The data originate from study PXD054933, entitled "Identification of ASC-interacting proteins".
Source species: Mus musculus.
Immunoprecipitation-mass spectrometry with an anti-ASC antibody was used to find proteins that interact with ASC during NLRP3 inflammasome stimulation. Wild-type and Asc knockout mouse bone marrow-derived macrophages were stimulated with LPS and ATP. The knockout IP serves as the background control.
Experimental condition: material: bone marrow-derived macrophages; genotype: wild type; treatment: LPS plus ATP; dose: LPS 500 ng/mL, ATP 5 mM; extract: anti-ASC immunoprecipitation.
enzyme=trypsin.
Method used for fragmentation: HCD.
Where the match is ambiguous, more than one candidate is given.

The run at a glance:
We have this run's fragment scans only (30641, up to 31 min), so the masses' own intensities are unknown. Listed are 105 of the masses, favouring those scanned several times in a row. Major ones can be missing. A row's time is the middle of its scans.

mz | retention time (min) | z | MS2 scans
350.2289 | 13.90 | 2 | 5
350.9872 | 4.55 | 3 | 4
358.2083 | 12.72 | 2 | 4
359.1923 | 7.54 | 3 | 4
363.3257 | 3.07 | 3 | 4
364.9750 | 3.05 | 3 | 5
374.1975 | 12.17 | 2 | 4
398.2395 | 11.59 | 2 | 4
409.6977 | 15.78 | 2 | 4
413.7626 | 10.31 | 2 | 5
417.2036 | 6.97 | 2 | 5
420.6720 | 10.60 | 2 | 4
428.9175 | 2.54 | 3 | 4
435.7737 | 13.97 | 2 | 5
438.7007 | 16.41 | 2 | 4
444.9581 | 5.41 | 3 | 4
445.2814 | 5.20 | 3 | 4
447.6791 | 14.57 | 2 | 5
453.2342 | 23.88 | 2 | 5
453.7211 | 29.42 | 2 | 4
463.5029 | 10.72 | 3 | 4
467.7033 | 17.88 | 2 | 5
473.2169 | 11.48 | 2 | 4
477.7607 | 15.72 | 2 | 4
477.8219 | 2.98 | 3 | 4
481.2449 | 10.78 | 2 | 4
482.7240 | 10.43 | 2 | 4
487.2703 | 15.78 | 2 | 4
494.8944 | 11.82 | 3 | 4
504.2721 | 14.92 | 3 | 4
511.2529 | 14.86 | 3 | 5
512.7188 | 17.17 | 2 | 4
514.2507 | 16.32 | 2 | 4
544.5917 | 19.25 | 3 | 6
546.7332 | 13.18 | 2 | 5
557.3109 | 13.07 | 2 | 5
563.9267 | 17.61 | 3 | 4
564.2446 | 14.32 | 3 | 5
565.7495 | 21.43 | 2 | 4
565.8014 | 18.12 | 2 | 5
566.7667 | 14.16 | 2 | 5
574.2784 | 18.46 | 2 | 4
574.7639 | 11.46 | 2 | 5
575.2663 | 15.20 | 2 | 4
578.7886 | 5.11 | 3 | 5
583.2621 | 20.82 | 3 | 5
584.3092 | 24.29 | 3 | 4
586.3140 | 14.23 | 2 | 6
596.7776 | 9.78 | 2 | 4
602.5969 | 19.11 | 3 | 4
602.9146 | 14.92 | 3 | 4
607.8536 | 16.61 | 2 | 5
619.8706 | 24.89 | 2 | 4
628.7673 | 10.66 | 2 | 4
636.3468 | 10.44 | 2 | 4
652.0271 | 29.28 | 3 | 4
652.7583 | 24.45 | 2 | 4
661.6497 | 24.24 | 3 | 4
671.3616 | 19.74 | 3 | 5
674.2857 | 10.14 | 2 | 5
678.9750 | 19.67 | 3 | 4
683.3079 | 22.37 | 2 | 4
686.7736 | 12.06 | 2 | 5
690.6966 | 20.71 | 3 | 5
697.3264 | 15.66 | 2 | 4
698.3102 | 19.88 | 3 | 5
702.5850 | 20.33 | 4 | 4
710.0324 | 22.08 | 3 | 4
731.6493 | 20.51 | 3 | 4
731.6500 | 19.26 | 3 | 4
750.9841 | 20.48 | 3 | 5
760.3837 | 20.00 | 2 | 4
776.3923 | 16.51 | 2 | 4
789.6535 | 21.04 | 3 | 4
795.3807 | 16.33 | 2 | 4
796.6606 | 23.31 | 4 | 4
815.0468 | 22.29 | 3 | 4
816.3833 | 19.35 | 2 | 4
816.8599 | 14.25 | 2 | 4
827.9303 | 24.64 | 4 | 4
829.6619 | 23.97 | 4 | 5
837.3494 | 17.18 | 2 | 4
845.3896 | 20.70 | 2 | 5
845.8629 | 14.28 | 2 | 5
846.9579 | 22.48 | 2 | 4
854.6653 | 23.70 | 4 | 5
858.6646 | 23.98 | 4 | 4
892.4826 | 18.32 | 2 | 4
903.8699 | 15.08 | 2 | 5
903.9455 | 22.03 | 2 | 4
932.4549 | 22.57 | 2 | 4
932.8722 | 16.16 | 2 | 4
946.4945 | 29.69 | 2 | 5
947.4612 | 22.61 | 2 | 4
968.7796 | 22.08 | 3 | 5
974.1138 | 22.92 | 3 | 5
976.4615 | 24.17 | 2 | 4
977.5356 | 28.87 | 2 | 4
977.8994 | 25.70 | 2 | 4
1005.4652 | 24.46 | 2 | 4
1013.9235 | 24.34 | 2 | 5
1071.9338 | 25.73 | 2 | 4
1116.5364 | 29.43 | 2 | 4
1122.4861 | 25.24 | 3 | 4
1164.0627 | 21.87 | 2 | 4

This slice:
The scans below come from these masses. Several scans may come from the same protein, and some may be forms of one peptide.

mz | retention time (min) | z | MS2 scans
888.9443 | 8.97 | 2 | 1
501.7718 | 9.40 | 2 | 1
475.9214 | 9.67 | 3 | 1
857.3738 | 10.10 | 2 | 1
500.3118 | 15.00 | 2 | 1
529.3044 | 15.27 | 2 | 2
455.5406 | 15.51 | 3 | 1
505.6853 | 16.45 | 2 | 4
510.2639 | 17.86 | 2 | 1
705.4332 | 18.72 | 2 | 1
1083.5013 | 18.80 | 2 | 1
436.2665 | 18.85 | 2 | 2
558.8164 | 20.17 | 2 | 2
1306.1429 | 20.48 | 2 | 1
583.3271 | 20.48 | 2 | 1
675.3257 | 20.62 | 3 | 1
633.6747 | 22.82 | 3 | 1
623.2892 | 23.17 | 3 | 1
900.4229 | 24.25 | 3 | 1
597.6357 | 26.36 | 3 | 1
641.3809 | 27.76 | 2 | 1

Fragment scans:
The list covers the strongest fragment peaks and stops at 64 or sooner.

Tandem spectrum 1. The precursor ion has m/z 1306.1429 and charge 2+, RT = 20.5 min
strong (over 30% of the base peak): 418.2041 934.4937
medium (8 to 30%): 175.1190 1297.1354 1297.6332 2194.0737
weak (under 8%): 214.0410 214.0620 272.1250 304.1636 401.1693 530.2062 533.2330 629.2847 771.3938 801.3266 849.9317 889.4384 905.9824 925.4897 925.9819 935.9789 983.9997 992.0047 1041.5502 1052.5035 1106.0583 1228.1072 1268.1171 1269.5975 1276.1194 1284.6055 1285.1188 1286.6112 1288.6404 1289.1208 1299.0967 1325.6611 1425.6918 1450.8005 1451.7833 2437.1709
Call: [+42.0106]-SAAEEVDGLGVVRPHYGSVLDNER (prob. 0.99)
Source protein: Ras GTPase-activating-like protein IQGAP1 (Iqgap1, Q9JKF1)
Explained peaks: 175.1190 (y1) | 272.1250 (b3) | 304.1636 (y2) | 401.1693 (b4) | 418.2041 (y3) | 530.2062 (b5) | 533.2330 (y4) | 629.2847 (b6) | 771.3938 (y13 2+) | 801.3266 (b8) | 889.4384 (y8) | 905.9824 (y16 2+) | 925.4897 (y17-H2O 2+) | 925.9819 (y17-NH3 2+) | 934.4937 (y17 2+) | 992.0047 (y18 2+) | 1041.5502 (y19 2+) | 1052.5035 (y9) | 1106.0583 (y20 2+) | 1269.5975 (y11-NH3) | 1286.6112 (y11) | 1297.1354 (p-H2O 2+) | 1297.6332 (p-NH3 2+) | 1325.6611 (b13) | 1425.6918 (y12-NH3) | 2194.0737 (b21) | 2437.1709 (b23)

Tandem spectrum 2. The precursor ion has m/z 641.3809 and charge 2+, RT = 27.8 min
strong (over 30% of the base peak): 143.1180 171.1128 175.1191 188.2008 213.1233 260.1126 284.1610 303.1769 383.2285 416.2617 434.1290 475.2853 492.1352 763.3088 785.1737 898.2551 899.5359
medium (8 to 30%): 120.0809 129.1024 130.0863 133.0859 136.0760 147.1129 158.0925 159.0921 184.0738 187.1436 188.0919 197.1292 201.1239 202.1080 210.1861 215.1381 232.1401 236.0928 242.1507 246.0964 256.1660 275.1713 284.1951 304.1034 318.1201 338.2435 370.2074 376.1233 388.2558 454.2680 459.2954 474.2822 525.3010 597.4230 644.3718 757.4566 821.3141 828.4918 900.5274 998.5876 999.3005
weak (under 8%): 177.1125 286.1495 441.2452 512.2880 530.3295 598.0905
Call: [+27.9949]-LAAVAAINAAIQK (prob. 0.90)
Source protein: Ras GTPase-activating-like protein IQGAP1 (Iqgap1, Q9JKF1)
Explained peaks: 129.1024 (y1-H2O) | 130.0863 (y1-NH3) | 147.1129 (y1) | 213.1233 (b2) | 242.1507 (int(AAV)) | 256.1660 (a3) | 275.1713 (y2) | 284.1610 (b3) | 370.2074 (int(AAIN)) | 383.2285 (b4) | 388.2558 (y3) | 454.2680 (b5) | 459.2954 (y4) | 525.3010 (b6) | 530.3295 (y5) | 644.3718 (y6) | 757.4566 (y7) | 828.4918 (y8) | 899.5359 (y9)

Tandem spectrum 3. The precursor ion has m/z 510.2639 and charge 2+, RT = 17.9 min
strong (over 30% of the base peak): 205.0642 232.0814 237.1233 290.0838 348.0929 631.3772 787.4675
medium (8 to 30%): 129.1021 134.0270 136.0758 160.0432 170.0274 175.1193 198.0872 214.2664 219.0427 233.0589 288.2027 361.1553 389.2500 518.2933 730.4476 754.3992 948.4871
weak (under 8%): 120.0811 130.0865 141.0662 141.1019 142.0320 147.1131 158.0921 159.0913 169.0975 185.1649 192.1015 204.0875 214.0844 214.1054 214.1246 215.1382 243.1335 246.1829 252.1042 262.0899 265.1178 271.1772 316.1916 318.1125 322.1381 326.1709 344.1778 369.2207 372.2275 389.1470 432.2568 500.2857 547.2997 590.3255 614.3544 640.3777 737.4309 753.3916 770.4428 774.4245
Call: AC[+58.0055]GVLETIR (prob. 0.90)
Source protein: Unconventional myosin-Va (Myo5a, Q99104) (or a close relative)
Explained peaks: 158.0921 (y1-NH3) | 175.1193 (y1) | 205.0642 (a2) | 215.1382 (int(TI)) | 219.0427 (int(C[+58.0055]G)) | 233.0589 (b2) | 243.1335 (int(LE)) | 262.0899 (a3) | 271.1772 (y2-NH3) | 288.2027 (y2) | 290.0838 (b3) | 316.1916 (y5 2+) | 318.1125 (int(C[+58.0055]GV)) | 361.1553 (a4) | 372.2275 (y3-NH3) | 389.1470 (b4) | 389.2500 (y3) | 500.2857 (y4-H2O) | 518.2933 (y4) | 614.3544 (y5-NH3) | 631.3772 (y5) | 730.4476 (y6) | 770.4428 (y7-NH3) | 787.4675 (y7) | 948.4871 (y8)

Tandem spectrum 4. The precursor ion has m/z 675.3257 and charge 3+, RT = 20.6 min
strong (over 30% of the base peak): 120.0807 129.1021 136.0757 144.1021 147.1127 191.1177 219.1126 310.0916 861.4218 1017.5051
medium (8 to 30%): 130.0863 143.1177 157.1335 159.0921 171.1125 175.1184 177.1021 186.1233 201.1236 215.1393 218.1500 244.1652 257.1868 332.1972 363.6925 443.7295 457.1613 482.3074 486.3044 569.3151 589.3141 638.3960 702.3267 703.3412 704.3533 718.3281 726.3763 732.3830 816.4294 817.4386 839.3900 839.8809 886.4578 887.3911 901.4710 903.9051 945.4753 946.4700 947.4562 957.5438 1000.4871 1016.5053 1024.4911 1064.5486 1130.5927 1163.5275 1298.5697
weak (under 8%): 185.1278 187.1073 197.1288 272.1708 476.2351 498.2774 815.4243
Call: RQNVAYEYLC[+58.0055]HLEEAK (prob. 0.90)
Source protein: Ras GTPase-activating-like protein IQGAP1 (Iqgap1, Q9JKF1)
Explained peaks: 129.1021 (y1-H2O) | 130.0863 (y1-NH3) | 136.0757 (immonium Y) | 147.1127 (y1) | 201.1236 (y2-NH3) | 218.1500 (y2) | 363.6925 (y6 2+) | 476.2351 (y4) | 498.2774 (b4) | 569.3151 (b5) | 589.3141 (y5) | 718.3281 (b11 2+) | 726.3763 (y6) | 732.3830 (b6) | 839.3900 (b13 2+) | 861.4218 (b7) | 887.3911 (y7) | 903.9051 (b14 2+) | 1000.4871 (y8) | 1024.4911 (b8) | 1163.5275 (y9) | 1298.5697 (b10)

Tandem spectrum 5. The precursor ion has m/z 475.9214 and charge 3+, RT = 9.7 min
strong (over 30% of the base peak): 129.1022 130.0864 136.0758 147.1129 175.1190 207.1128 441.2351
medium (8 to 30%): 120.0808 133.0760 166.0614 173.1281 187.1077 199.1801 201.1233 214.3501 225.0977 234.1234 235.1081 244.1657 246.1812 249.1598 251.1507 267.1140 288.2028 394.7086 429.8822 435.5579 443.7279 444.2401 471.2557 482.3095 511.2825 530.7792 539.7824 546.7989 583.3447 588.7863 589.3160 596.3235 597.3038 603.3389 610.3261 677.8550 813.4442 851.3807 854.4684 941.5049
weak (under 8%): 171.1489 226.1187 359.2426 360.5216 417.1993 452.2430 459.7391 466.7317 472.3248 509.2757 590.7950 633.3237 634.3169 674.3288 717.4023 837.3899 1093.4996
Call: AYLHSHKDEVVK (prob. 0.99)
Source protein: Ras GTPase-activating-like protein IQGAP1 (Iqgap1, Q9JKF1)
Explained peaks: 129.1022 (y1-H2O) | 130.0864 (y1-NH3) | 136.0758 (immonium Y) | 147.1129 (y1) | 173.1281 (y3 2+) | 207.1128 (a2) | 225.0977 (int(HS)) | 234.1234 (b4-H2O 2+) | 235.1081 (b2) | 246.1812 (y2) | 251.1507 (int(LH)) | 452.2430 (y11 3+) | 471.2557 (y8 2+) | 530.7792 (y9-H2O 2+) | 539.7824 (y9 2+) | 589.3160 (y5) | 590.7950 (b10 2+) | 596.3235 (y10 2+) | 677.8550 (y11 2+) | 717.4023 (y6) | 854.4684 (y7) | 941.5049 (y8)

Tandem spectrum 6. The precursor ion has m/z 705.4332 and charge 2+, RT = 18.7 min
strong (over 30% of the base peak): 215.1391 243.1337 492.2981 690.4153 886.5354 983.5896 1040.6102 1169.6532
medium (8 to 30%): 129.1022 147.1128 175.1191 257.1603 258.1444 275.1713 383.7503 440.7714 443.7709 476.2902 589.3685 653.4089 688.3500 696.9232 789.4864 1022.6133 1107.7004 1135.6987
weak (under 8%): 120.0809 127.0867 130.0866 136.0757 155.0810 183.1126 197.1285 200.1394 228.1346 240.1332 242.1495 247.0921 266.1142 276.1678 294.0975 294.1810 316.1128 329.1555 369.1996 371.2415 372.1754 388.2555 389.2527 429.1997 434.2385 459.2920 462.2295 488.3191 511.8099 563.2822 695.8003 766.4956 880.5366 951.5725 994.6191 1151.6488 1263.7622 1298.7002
Relative to scan 2, the neutral mass is about 128.10 Da heavier. Recurring here: scan 2's y1, y2, y3 and y4. Shifted by that mass: scan 2's b6 to 653.4089 (b7 here).
Call: RLAAVAAINAAIQK (prob. 0.99)
Source protein: Ras GTPase-activating-like protein IQGAP1 (Iqgap1, Q9JKF1)
Explained peaks: 129.1022 (y1-H2O) | 130.0866 (y1-NH3) | 147.1128 (y1) | 242.1495 (int(AAV)) | 257.1603 (y2-H2O) | 258.1444 (y2-NH3) | 275.1713 (y2) | 383.7503 (b8 2+) | 388.2555 (y3) | 440.7714 (b9 2+) | 459.2920 (y4) | 476.2902 (b10 2+) | 511.8099 (b11 2+) | 653.4089 (b7) | 696.9232 (p-NH3 2+) | 766.4956 (b8) | 880.5366 (b9) | 951.5725 (b10) | 994.6191 (a11) | 1022.6133 (b11) | 1107.7004 (a12) | 1135.6987 (b12) | 1263.7622 (b13)
Another precursor seems to contribute: LEEGPPVTTVLTR (2+, m/z 706.39): 175.1191 (y1) | 243.1337 (b2) | 276.1678 (y2) | 372.1754 (b3) | 389.2527 (y3) | 429.1997 (b4) | 488.3191 (y4) | 589.3685 (y5) | 690.4153 (y6) | 789.4864 (y7) | 886.5354 (y8) | 983.5896 (y9) | 1040.6102 (y10) | 1169.6532 (y11) | 1298.7002 (y12)

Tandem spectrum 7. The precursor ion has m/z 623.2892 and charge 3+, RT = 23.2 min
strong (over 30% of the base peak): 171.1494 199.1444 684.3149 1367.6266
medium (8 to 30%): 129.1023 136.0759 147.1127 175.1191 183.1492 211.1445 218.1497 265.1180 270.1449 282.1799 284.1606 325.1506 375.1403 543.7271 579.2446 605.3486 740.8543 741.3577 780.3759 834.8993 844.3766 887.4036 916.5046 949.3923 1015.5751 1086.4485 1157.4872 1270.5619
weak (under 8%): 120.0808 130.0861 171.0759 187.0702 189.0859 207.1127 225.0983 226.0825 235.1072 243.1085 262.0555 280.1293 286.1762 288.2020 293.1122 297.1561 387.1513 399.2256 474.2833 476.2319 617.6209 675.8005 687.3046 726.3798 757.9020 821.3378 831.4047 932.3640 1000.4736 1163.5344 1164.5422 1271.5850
Compared with scan 4, this peptide measures about 156.11 Da lighter. Recurring here: that scan's y1, y2, y4, y6, y7, y8 and y9.
Call: QNVAYEYLC[+58.0055]HLEEAK (prob. 0.90)
Source protein: Ras GTPase-activating-like protein IQGAP1 (Iqgap1, Q9JKF1)
Explained peaks: 129.1023 (y1-H2O) | 130.0861 (y1-NH3) | 136.0759 (immonium Y) | 147.1127 (y1) | 218.1497 (y2) | 225.0983 (b2-H2O) | 226.0825 (b2-NH3) | 243.1085 (b2) | 325.1506 (b3-NH3) | 476.2319 (y4) | 617.6209 (p-NH3 3+) | 687.3046 (b6-H2O) | 726.3798 (y6) | 887.4036 (y7) | 1000.4736 (y8) | 1163.5344 (y9) | 1164.5422 (y9 iso1)

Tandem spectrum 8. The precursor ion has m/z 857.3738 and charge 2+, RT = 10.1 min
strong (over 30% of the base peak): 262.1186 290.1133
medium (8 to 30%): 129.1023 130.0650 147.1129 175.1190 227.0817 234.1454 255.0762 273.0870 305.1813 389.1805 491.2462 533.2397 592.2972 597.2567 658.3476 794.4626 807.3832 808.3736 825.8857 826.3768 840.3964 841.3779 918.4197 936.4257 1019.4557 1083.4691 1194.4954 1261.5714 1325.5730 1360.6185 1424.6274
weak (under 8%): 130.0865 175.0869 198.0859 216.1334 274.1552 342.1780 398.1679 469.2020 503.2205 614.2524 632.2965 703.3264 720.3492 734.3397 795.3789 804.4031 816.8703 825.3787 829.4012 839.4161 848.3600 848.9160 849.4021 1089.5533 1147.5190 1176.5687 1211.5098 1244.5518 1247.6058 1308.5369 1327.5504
Call: SW[+15.9949]VNQM[+15.9949]ESQTGEASK (prob. 0.75); other (prob. 0.25)
Source protein: Ras GTPase-activating-like protein IQGAP1 (Iqgap1, Q9JKF1), if the peptide is right
Explained peaks: 129.1023 (y1-H2O) | 130.0865 (y1-NH3) | 147.1129 (y1) | 216.1334 (y2-H2O) | 234.1454 (y2) | 262.1186 (a2) | 290.1133 (b2) | 305.1813 (y3) | 342.1780 (int(VNQ)) | 389.1805 (b3) | 491.2462 (y5) | 503.2205 (b4) | 592.2972 (y6) | 597.2567 (y11-H2O 2+) | 614.2524 (b5-NH3) | 703.3264 (y7-NH3) | 720.3492 (y7) | 807.3832 (y8) | 848.3600 (p-H2O 2+) | 918.4197 (y9-H2O) | 936.4257 (y9) | 1019.4557 (y10-CH4SO) | 1083.4691 (y10) | 1147.5190 (y11-CH4SO) | 1194.4954 (y11-NH3) | 1211.5098 (y11) | 1261.5714 (y12-CH4SO) | 1308.5369 (y12-NH3) | 1325.5730 (y12) | 1424.6274 (y13)

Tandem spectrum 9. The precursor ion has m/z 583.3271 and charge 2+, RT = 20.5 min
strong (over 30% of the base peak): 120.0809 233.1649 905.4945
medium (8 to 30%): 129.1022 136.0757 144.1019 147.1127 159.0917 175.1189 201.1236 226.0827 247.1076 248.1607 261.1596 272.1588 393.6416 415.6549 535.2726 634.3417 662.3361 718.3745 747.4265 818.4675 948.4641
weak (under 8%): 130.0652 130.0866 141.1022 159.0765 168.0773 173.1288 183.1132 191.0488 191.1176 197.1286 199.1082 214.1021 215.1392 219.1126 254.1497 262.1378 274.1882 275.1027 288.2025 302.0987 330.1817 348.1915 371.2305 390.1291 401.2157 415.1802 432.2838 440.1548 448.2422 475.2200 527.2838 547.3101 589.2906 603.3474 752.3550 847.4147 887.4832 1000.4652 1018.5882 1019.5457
Call: FLSAIVSSVDK (prob. 0.99)
Source protein: Ras GTPase-activating-like protein IQGAP1 (Iqgap1, Q9JKF1)
Explained peaks: 120.0809 (immonium F) | 129.1022 (y1-H2O) | 130.0866 (y1-NH3) | 147.1127 (y1) | 159.0765 (int(SA)) | 173.1288 (int(LS-CO)) | 183.1132 (int(LS-H2O)) | 201.1236 (int(LS)) | 233.1649 (a2) | 254.1497 (int(LSA-H2O)) | 261.1596 (b2) | 262.1378 (y2) | 272.1588 (int(LSA)) | 330.1817 (b3-H2O) | 348.1915 (b3) | 371.2305 (int(SAIV)) | 401.2157 (b4-H2O) | 448.2422 (y4) | 535.2726 (y5) | 634.3417 (y6) | 747.4265 (y7) | 818.4675 (y8) | 887.4832 (y9-H2O) | 905.4945 (y9) | 1018.5882 (y10) | 1019.5457 (b10)

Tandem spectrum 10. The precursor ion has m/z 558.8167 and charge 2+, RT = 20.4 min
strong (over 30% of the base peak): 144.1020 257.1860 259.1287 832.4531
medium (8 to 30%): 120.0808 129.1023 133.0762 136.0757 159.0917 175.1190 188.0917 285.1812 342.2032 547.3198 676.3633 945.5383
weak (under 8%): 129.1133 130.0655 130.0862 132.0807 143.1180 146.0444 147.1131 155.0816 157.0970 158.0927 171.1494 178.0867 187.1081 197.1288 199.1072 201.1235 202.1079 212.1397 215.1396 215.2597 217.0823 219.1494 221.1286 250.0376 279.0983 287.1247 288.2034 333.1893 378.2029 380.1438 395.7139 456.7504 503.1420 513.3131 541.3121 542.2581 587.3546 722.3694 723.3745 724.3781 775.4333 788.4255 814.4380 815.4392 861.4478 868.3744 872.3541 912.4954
Call: not identified

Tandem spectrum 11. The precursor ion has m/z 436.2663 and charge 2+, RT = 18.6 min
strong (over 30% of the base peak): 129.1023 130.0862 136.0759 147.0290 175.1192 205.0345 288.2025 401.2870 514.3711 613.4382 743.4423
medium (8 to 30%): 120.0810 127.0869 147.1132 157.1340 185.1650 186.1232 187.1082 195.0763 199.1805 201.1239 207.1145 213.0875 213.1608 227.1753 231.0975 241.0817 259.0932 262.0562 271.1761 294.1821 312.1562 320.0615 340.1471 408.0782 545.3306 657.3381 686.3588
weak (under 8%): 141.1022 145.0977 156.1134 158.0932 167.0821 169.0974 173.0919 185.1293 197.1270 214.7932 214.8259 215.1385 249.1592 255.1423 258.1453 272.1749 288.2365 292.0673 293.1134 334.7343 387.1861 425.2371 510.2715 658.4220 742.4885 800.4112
Call: EEVLILR (prob. 0.99)
Source protein: Unconventional myosin-Va (Myo5a, Q99104) (or a close relative)
Explained peaks: 158.0932 (y1-NH3) | 175.1192 (y1) | 185.1650 (int(VL-CO)) | 199.1805 (int(LI-CO)) | 213.1608 (int(VL)) | 227.1753 (int(LI)) | 231.0975 (a2) | 241.0817 (b2-H2O) | 259.0932 (b2) | 271.1761 (y2-NH3) | 288.2025 (y2) | 340.1471 (b3-H2O) | 401.2870 (y3) | 514.3711 (y4) | 613.4382 (y5) | 742.4885 (y6)

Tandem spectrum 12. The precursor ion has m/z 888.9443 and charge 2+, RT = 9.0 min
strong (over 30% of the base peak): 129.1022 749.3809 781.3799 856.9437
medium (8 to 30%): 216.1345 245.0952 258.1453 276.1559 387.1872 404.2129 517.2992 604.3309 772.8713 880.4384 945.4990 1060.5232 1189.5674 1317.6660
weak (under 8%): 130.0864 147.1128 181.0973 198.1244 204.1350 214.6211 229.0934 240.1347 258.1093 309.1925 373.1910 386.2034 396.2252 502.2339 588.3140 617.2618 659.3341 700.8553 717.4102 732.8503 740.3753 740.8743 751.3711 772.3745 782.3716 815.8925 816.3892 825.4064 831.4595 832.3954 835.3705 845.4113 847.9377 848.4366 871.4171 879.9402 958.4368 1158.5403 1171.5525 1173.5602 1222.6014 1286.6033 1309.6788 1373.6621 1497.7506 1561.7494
Call: SKPM[+15.9949]KEDNNLSLQEK (prob. 0.99)
Source protein: Ras GTPase-activating-like protein IQGAP1 (Iqgap1, Q9JKF1)
Explained peaks: 129.1022 (y1-H2O) | 130.0864 (y1-NH3) | 147.1128 (y1) | 198.1244 (b2-H2O) | 216.1345 (b2) | 229.0934 (int(NN)) | 245.0952 (int(PM[+15.9949])) | 258.1093 (int(QE)) | 258.1453 (y2-H2O) | 276.1559 (y2) | 373.1910 (int(KPM[+15.9949])) | 386.2034 (y3-H2O) | 387.1872 (y3-NH3) | 396.2252 (b4-CH4SO) | 404.2129 (y3) | 502.2339 (int(PM[+15.9949]KE)) | 517.2992 (y4) | 588.3140 (b5) | 604.3309 (y5) | 617.2618 (int(PM[+15.9949]KED)) | 659.3341 (y11 2+) | 700.8553 (y12-CH4SO 2+) | 717.4102 (y6) | 732.8503 (y12 2+) | 749.3809 (y13-CH4SO 2+) | 751.3711 (b13 2+) | 772.3745 (y13-H2O 2+) | 772.8713 (y13-NH3 2+) | 781.3799 (y13 2+) | 815.8925 (b14 2+) | 816.3892 (b14 2+ iso1) | 831.4595 (y7) | 832.3954 (b7) | 856.9437 (p-CH4SO 2+) | 879.9402 (p-H2O 2+) | 880.4384 (p-NH3 2+) | 945.4990 (y8) | 1060.5232 (y9) | 1171.5525 (y10-H2O) | 1173.5602 (b10) | 1189.5674 (y10) | 1309.6788 (b12-CH4SO) | 1317.6660 (y11) | 1373.6621 (b12) | 1497.7506 (y13-CH4SO) | 1561.7494 (y13)

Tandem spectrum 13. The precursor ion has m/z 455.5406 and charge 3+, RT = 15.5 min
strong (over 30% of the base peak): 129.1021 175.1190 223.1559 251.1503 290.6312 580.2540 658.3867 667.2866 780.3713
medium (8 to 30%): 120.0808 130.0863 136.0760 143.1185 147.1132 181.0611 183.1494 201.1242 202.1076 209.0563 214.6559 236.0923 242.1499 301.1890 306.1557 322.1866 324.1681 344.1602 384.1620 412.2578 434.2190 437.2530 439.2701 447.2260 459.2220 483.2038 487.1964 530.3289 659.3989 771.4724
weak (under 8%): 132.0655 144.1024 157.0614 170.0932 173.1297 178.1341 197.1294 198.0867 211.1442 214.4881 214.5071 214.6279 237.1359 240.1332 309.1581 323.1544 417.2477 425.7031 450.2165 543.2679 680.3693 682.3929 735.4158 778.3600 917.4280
Call: NM[+15.9949]SVHLSPC[+58.0055]FR (prob. 0.90)
Source protein: Small ribosomal subunit protein uS17 (Rps11, P62281)
Explained peaks: 120.0808 (immonium F) | 175.1190 (y1) | 198.0867 (b2-CH4SO) | 290.6312 (y4 2+) | 306.1557 (int(SVH-H2O)) | 322.1866 (y2) | 324.1681 (int(SVH)) | 437.2530 (int(SVHL)) | 450.2165 (y7-H2O 2+) | 459.2220 (y7 2+) | 483.2038 (y3) | 543.2679 (y9-H2O 2+) | 580.2540 (y4) | 667.2866 (y5) | 780.3713 (y6) | 917.4280 (y7)

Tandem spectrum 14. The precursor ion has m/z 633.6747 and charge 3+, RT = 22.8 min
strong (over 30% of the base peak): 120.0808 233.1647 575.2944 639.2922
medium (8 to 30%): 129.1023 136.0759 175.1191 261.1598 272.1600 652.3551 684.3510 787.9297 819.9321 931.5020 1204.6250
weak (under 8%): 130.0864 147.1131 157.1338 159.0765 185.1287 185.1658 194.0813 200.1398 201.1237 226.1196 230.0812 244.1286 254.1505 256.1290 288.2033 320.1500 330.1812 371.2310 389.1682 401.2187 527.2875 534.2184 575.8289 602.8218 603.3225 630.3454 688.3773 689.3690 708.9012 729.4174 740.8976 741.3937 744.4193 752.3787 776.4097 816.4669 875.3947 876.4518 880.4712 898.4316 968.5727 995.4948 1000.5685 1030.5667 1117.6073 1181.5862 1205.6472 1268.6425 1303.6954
Relative to scan 9, the neutral mass is about 733.36 Da heavier. Shared peaks include scan 9's b2. Shifted by that mass: that scan's y1 to 880.4712 (y7 here), y2 to 995.4948 (y8 here), y4 to 1181.5862 (y10 here), y5 to 1268.6425 (y11 here).
Call: FLSAIVSSVDKIPYGM[+15.9949]R (prob. 0.99)
Source protein: Ras GTPase-activating-like protein IQGAP1 (Iqgap1, Q9JKF1)
Explained peaks: 120.0808 (immonium F) | 136.0759 (immonium Y) | 157.1338 (int(AI-CO)) | 159.0765 (int(SA)) | 175.1191 (y1) | 185.1287 (int(AI)) | 201.1237 (int(LS)) | 233.1647 (a2) | 244.1286 (int(DK)) | 254.1505 (int(LSA-H2O)) | 261.1598 (b2) | 272.1600 (int(LSA)) | 320.1500 (y5 2+) | 330.1812 (b3-H2O) | 371.2310 (int(SAIV)) | 389.1682 (int(SSVD)) | 401.2187 (b4-H2O) | 575.2944 (y5-CH4SO) | 639.2922 (y5) | 652.3551 (y12-CH4SO 2+) | 684.3510 (y12 2+) | 688.3773 (y6-CH4SO) | 708.9012 (y13-CH4SO 2+) | 740.8976 (y13 2+) | 741.3937 (y13 2+ iso1) | 744.4193 (y14-CH4SO 2+) | 752.3787 (y6) | 776.4097 (y14 2+) | 787.9297 (y15-CH4SO 2+) | 819.9321 (y15 2+) | 880.4712 (y7) | 931.5020 (y8-CH4SO) | 995.4948 (y8) | 1030.5667 (y9-CH4SO) | 1117.6073 (y10-CH4SO) | 1181.5862 (y10) | 1204.6250 (y11-CH4SO) | 1268.6425 (y11) | 1303.6954 (y12-CH4SO)

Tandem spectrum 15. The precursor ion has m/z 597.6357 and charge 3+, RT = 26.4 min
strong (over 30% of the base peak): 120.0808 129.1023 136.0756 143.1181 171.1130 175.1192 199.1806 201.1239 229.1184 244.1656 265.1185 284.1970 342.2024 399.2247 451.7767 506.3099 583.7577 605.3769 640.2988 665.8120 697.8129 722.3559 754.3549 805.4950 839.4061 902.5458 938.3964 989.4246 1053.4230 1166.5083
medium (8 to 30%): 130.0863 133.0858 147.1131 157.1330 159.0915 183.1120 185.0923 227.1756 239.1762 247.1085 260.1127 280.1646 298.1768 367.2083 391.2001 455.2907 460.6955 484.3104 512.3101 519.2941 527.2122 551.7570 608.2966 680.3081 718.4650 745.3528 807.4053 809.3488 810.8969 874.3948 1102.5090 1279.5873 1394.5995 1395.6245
Call: LGILDLLDEEC[+58.0055]KM[+15.9949]PK (prob. 0.90)
Source protein: Unconventional myosin-Va (Myo5a, Q99104)
Explained peaks: 129.1023 (y1-H2O) | 130.0863 (y1-NH3) | 143.1181 (a2) | 147.1131 (y1) | 171.1130 (b2) | 199.1806 (int(IL-CO)) | 201.1239 (int(LD-CO)) | 227.1756 (int(IL)) | 229.1184 (int(LD)) | 244.1656 (y2) | 284.1970 (b3) | 342.2024 (int(ILD)) | 391.2001 (y3) | 399.2247 (int(GILD)) | 460.6955 (y7-H2O 2+) | 484.3104 (a5) | 512.3101 (b5) | 519.2941 (y4) | 527.2122 (y8 2+) | 551.7570 (y9-CH4SO 2+) | 583.7577 (y9 2+) | 608.2966 (y10-CH4SO 2+) | 640.2988 (y10 2+) | 665.8120 (y11-CH4SO 2+) | 680.3081 (y5) | 697.8129 (y11 2+) | 722.3559 (y12-CH4SO 2+) | 745.3528 (y12-H2O 2+) | 754.3549 (y12 2+) | 807.4053 (y14-CH4SO 2+) | 809.3488 (y6) | 810.8969 (y13 2+) | 839.4061 (y14 2+) | 874.3948 (y7-CH4SO) | 938.3964 (y7) | 989.4246 (y8-CH4SO) | 1053.4230 (y8) | 1102.5090 (y9-CH4SO) | 1166.5083 (y9) | 1279.5873 (y10)

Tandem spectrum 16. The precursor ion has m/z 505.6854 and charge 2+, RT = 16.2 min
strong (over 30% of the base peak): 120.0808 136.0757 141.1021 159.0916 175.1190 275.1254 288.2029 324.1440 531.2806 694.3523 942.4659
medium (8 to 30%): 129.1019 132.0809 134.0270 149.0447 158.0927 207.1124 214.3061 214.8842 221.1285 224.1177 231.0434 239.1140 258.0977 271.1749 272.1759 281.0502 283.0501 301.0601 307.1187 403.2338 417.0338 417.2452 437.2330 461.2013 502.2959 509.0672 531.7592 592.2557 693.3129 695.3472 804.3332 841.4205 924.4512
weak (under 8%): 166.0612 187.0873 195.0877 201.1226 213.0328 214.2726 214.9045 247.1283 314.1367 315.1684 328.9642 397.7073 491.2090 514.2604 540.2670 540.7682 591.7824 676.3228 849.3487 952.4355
Call: none found

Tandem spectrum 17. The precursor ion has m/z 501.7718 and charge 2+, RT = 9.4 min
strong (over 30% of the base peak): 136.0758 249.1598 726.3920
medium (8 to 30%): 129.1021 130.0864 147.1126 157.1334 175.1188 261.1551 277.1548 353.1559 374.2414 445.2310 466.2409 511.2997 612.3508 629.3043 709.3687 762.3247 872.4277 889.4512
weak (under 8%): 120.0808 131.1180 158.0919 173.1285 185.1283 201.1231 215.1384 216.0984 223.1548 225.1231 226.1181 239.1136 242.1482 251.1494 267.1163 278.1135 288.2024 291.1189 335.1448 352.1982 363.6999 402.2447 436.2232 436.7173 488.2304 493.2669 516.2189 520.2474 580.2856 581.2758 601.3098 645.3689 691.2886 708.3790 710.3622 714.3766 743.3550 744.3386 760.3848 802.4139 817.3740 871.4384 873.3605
Call: LYNTHLNK (prob. 0.99)
Source protein: Unconventional myosin-Va (Myo5a, Q99104)
Explained peaks: 129.1021 (y1-H2O) | 130.0864 (y1-NH3) | 136.0758 (immonium Y) | 147.1126 (y1) | 216.0984 (int(NT)) | 223.1548 (int(HL-CO)) | 239.1136 (int(TH)) | 249.1598 (a2) | 251.1494 (int(HL)) | 261.1551 (y2) | 277.1548 (b2) | 278.1135 (int(YN)) | 335.1448 (int(NTH-H2O)) | 352.1982 (int(THL)) | 353.1559 (int(NTH)) | 363.6999 (y6 2+) | 374.2414 (y3) | 436.2232 (y7-H2O 2+) | 436.7173 (y7-NH3 2+) | 445.2310 (y7 2+) | 466.2409 (int(NTHL)) | 493.2669 (p-NH3 2+) | 511.2997 (y4) | 516.2189 (int(YNTH)) | 601.3098 (a5) | 612.3508 (y5) | 629.3043 (b5) | 708.3790 (y6-H2O) | 709.3687 (y6-NH3) | 726.3920 (y6) | 871.4384 (y7-H2O) | 872.4277 (y7-NH3) | 889.4512 (y7)

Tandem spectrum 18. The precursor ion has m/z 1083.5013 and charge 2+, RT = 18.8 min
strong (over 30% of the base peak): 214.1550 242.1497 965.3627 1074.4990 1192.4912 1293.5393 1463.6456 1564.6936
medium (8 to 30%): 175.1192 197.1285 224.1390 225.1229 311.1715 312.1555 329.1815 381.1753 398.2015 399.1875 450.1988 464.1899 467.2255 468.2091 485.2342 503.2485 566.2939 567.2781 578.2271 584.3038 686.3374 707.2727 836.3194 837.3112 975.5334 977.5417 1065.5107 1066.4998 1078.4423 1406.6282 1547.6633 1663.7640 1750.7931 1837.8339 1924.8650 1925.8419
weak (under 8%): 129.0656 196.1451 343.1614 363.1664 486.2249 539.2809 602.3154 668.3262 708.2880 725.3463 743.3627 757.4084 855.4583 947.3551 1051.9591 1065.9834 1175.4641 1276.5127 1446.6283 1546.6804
Call: QLSSSVTGLTNIEEENC[+58.0055]QR (prob. 0.90)
Source protein: Ras GTPase-activating-like protein IQGAP1 (Iqgap1, Q9JKF1)
Explained peaks: 175.1192 (y1) | 214.1550 (a2) | 224.1390 (b2-H2O) | 225.1229 (b2-NH3) | 242.1497 (b2) | 311.1715 (b3-H2O) | 312.1555 (b3-NH3) | 329.1815 (b3) | 398.2015 (b4-H2O) | 399.1875 (b4-NH3) | 464.1899 (y3) | 485.2342 (b5-H2O) | 486.2249 (b5-NH3) | 503.2485 (b5) | 578.2271 (y4) | 584.3038 (b6-H2O) | 602.3154 (b6) | 686.3374 (b7-NH3) | 707.2727 (y5) | 743.3627 (b8-NH3) | 836.3194 (y6) | 855.4583 (b9-H2O) | 947.3551 (y7-H2O) | 965.3627 (y7) | 1074.4990 (p-H2O 2+) | 1078.4423 (y8) | 1175.4641 (y9-NH3) | 1192.4912 (y9) | 1276.5127 (y10-NH3) | 1293.5393 (y10) | 1406.6282 (y11) | 1446.6283 (y12-NH3) | 1463.6456 (y12) | 1546.6804 (y13-H2O) | 1547.6633 (y13-NH3) | 1564.6936 (y13) | 1663.7640 (y14) | 1750.7931 (y15) | 1837.8339 (y16) | 1924.8650 (y17)

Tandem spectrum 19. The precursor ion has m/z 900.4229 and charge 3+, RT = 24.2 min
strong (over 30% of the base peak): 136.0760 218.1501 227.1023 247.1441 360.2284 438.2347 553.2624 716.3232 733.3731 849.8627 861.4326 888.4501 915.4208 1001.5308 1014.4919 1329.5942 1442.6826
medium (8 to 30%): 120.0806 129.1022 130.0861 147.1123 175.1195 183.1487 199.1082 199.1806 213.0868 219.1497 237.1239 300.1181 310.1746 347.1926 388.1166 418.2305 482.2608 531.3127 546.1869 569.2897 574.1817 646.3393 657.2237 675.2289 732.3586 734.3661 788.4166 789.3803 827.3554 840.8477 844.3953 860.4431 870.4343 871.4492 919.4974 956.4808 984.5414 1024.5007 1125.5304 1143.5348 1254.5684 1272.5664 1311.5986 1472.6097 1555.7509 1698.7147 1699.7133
Call: SPDVGLYGVIPEC[+58.0055]GETYQSDLAEAK (prob. 0.90)
Source protein: Ras GTPase-activating-like protein IQGAP1 (Iqgap1, Q9JKF1)
Explained peaks: 129.1022 (y1-H2O) | 130.0861 (y1-NH3) | 136.0760 (immonium Y) | 147.1123 (y1) | 218.1501 (y2) | 300.1181 (b3) | 347.1926 (y3) | 388.1166 (int(PEC[+58.0055])) | 418.2305 (y4) | 482.2608 (int(PDVGL)) | 531.3127 (y5) | 569.2897 (b6) | 574.1817 (int(PEC[+58.0055]GE)) | 646.3393 (y6) | 675.2289 (int(PEC[+58.0055]GET)) | 732.3586 (b7) | 733.3731 (y7) | 789.3803 (b8) | 840.8477 (y15-H2O 2+) | 844.3953 (y8-NH3) | 849.8627 (y15 2+) | 861.4326 (y8) | 870.4343 (b9-H2O) | 888.4501 (b9) | 1001.5308 (b10) | 1024.5007 (y9) | 1125.5304 (y10) | 1254.5684 (y11) | 1311.5986 (y12) | 1472.6097 (y13) | 1698.7147 (y15) | 1699.7133 (y15 iso1)

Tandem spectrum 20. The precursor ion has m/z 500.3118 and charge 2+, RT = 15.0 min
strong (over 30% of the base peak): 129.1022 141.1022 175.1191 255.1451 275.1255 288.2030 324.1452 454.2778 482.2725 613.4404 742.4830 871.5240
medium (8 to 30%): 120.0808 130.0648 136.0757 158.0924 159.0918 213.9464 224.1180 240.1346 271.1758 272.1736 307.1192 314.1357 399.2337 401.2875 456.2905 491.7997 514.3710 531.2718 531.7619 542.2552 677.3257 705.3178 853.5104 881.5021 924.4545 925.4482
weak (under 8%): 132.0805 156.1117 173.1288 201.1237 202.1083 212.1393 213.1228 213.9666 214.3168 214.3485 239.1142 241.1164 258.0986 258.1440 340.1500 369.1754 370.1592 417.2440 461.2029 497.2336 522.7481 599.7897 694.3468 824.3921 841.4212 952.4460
Against scan 11, this peptide measures about 128.09 Da heavier. The peaks in common include that scan's y1, y2, y3, y4, y5 and y6.
Call: KEEVLILR (prob. 0.99)
Source protein: Unconventional myosin-Va (Myo5a, Q99104) (or a close relative)
Explained peaks: 158.0924 (y1-NH3) | 175.1191 (y1) | 240.1346 (b2-H2O) | 241.1164 (b2-NH3) | 258.1440 (b2) | 271.1758 (y2-NH3) | 288.2030 (y2) | 369.1754 (b3-H2O) | 370.1592 (b3-NH3) | 401.2875 (y3) | 491.7997 (p-NH3 2+) | 514.3710 (y4) | 613.4404 (y5) | 742.4830 (y6) | 853.5104 (y7-H2O) | 871.5240 (y7)

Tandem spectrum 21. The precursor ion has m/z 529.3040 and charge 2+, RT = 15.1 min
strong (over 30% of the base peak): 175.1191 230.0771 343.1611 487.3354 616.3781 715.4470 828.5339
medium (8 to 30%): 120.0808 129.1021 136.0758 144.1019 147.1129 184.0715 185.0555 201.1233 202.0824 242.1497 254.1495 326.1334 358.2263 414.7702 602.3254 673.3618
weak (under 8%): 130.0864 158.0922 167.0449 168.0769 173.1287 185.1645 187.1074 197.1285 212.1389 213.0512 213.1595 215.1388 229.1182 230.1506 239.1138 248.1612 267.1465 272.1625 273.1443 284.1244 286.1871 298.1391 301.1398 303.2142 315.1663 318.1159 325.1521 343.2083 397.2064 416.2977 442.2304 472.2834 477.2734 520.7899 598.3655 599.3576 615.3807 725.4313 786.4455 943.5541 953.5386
Call: NDLVEALKR (prob. 0.99)
Source protein: Isoform 2 of F-actin-capping protein subunit beta (Capzb, P47757-2) (or a close relative)
Explained peaks: 158.0922 (y1-NH3) | 175.1191 (y1) | 185.1645 (int(LV-CO)) | 201.1233 (int(DL-CO)) | 202.0824 (a2) | 213.0512 (b2-NH3) | 213.1595 (int(LV)) | 229.1182 (int(DL)) | 230.0771 (b2) | 286.1871 (y2-NH3) | 303.2142 (y2) | 315.1663 (a3) | 325.1521 (b3-H2O) | 326.1334 (b3-NH3) | 343.1611 (b3) | 358.2263 (y6 2+) | 414.7702 (y7 2+) | 416.2977 (y3) | 442.2304 (b4) | 472.2834 (y8 2+) | 487.3354 (y4) | 520.7899 (p-NH3 2+) | 598.3655 (y5-H2O) | 599.3576 (y5-NH3) | 616.3781 (y5) | 715.4470 (y6) | 828.5339 (y7) | 943.5541 (y8)

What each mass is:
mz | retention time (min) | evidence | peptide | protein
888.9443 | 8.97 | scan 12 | SKPM[+15.9949]KEDNNLSLQEK | Iqgap1
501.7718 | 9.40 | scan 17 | LYNTHLNK | Myo5a
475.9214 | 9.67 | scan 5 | AYLHSHKDEVVK | Iqgap1
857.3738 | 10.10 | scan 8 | SW[+15.9949]VNQM[+15.9949]ESQTGEASK (uncertain) | Iqgap1, if the peptide is right
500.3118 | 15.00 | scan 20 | KEEVLILR | Myo5a (or a close relative)
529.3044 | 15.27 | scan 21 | NDLVEALKR | Capzb (or a close relative)
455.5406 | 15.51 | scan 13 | NM[+15.9949]SVHLSPC[+58.0055]FR | Rps11
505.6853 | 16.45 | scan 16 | not assigned | -
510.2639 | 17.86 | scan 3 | AC[+58.0055]GVLETIR | Myo5a (or a close relative)
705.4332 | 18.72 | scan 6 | RLAAVAAINAAIQK | Iqgap1
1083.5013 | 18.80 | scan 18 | QLSSSVTGLTNIEEENC[+58.0055]QR | Iqgap1
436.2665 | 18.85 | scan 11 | EEVLILR | Myo5a (or a close relative)
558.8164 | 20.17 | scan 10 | not assigned | -
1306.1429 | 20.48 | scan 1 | [+42.0106]-SAAEEVDGLGVVRPHYGSVLDNER | Iqgap1
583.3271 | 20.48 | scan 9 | FLSAIVSSVDK | Iqgap1
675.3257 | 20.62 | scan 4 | RQNVAYEYLC[+58.0055]HLEEAK | Iqgap1
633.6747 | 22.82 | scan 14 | FLSAIVSSVDKIPYGM[+15.9949]R | Iqgap1
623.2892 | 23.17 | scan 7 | QNVAYEYLC[+58.0055]HLEEAK | Iqgap1
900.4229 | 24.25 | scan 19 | SPDVGLYGVIPEC[+58.0055]GETYQSDLAEAK | Iqgap1
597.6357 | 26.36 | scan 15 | LGILDLLDEEC[+58.0055]KM[+15.9949]PK | Myo5a
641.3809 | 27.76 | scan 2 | [+27.9949]-LAAVAAINAAIQK | Iqgap1

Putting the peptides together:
- Scans 1, 2, 4, 5, 6, 7, 9, 12, 14, 18 and 19: 11 peptides of Ras GTPase-activating-like protein IQGAP1 (Iqgap1, Q9JKF1). These scans cover residues 2-25, 36-51, 388-401, 478-496, 648-672, 800-811, 1145-1161 and 1441-1455 of its 1657 residues. Scan 8 may belong here too.
- Scans 3, 11, 15, 17 and 20: 5 peptides of Unconventional myosin-Va (Myo5a, Q99104). These scans cover residues 503-517, 527-534, 683-691 and 1263-1270 of its 1853 residues. 3 of the peptides could also come from a close relative.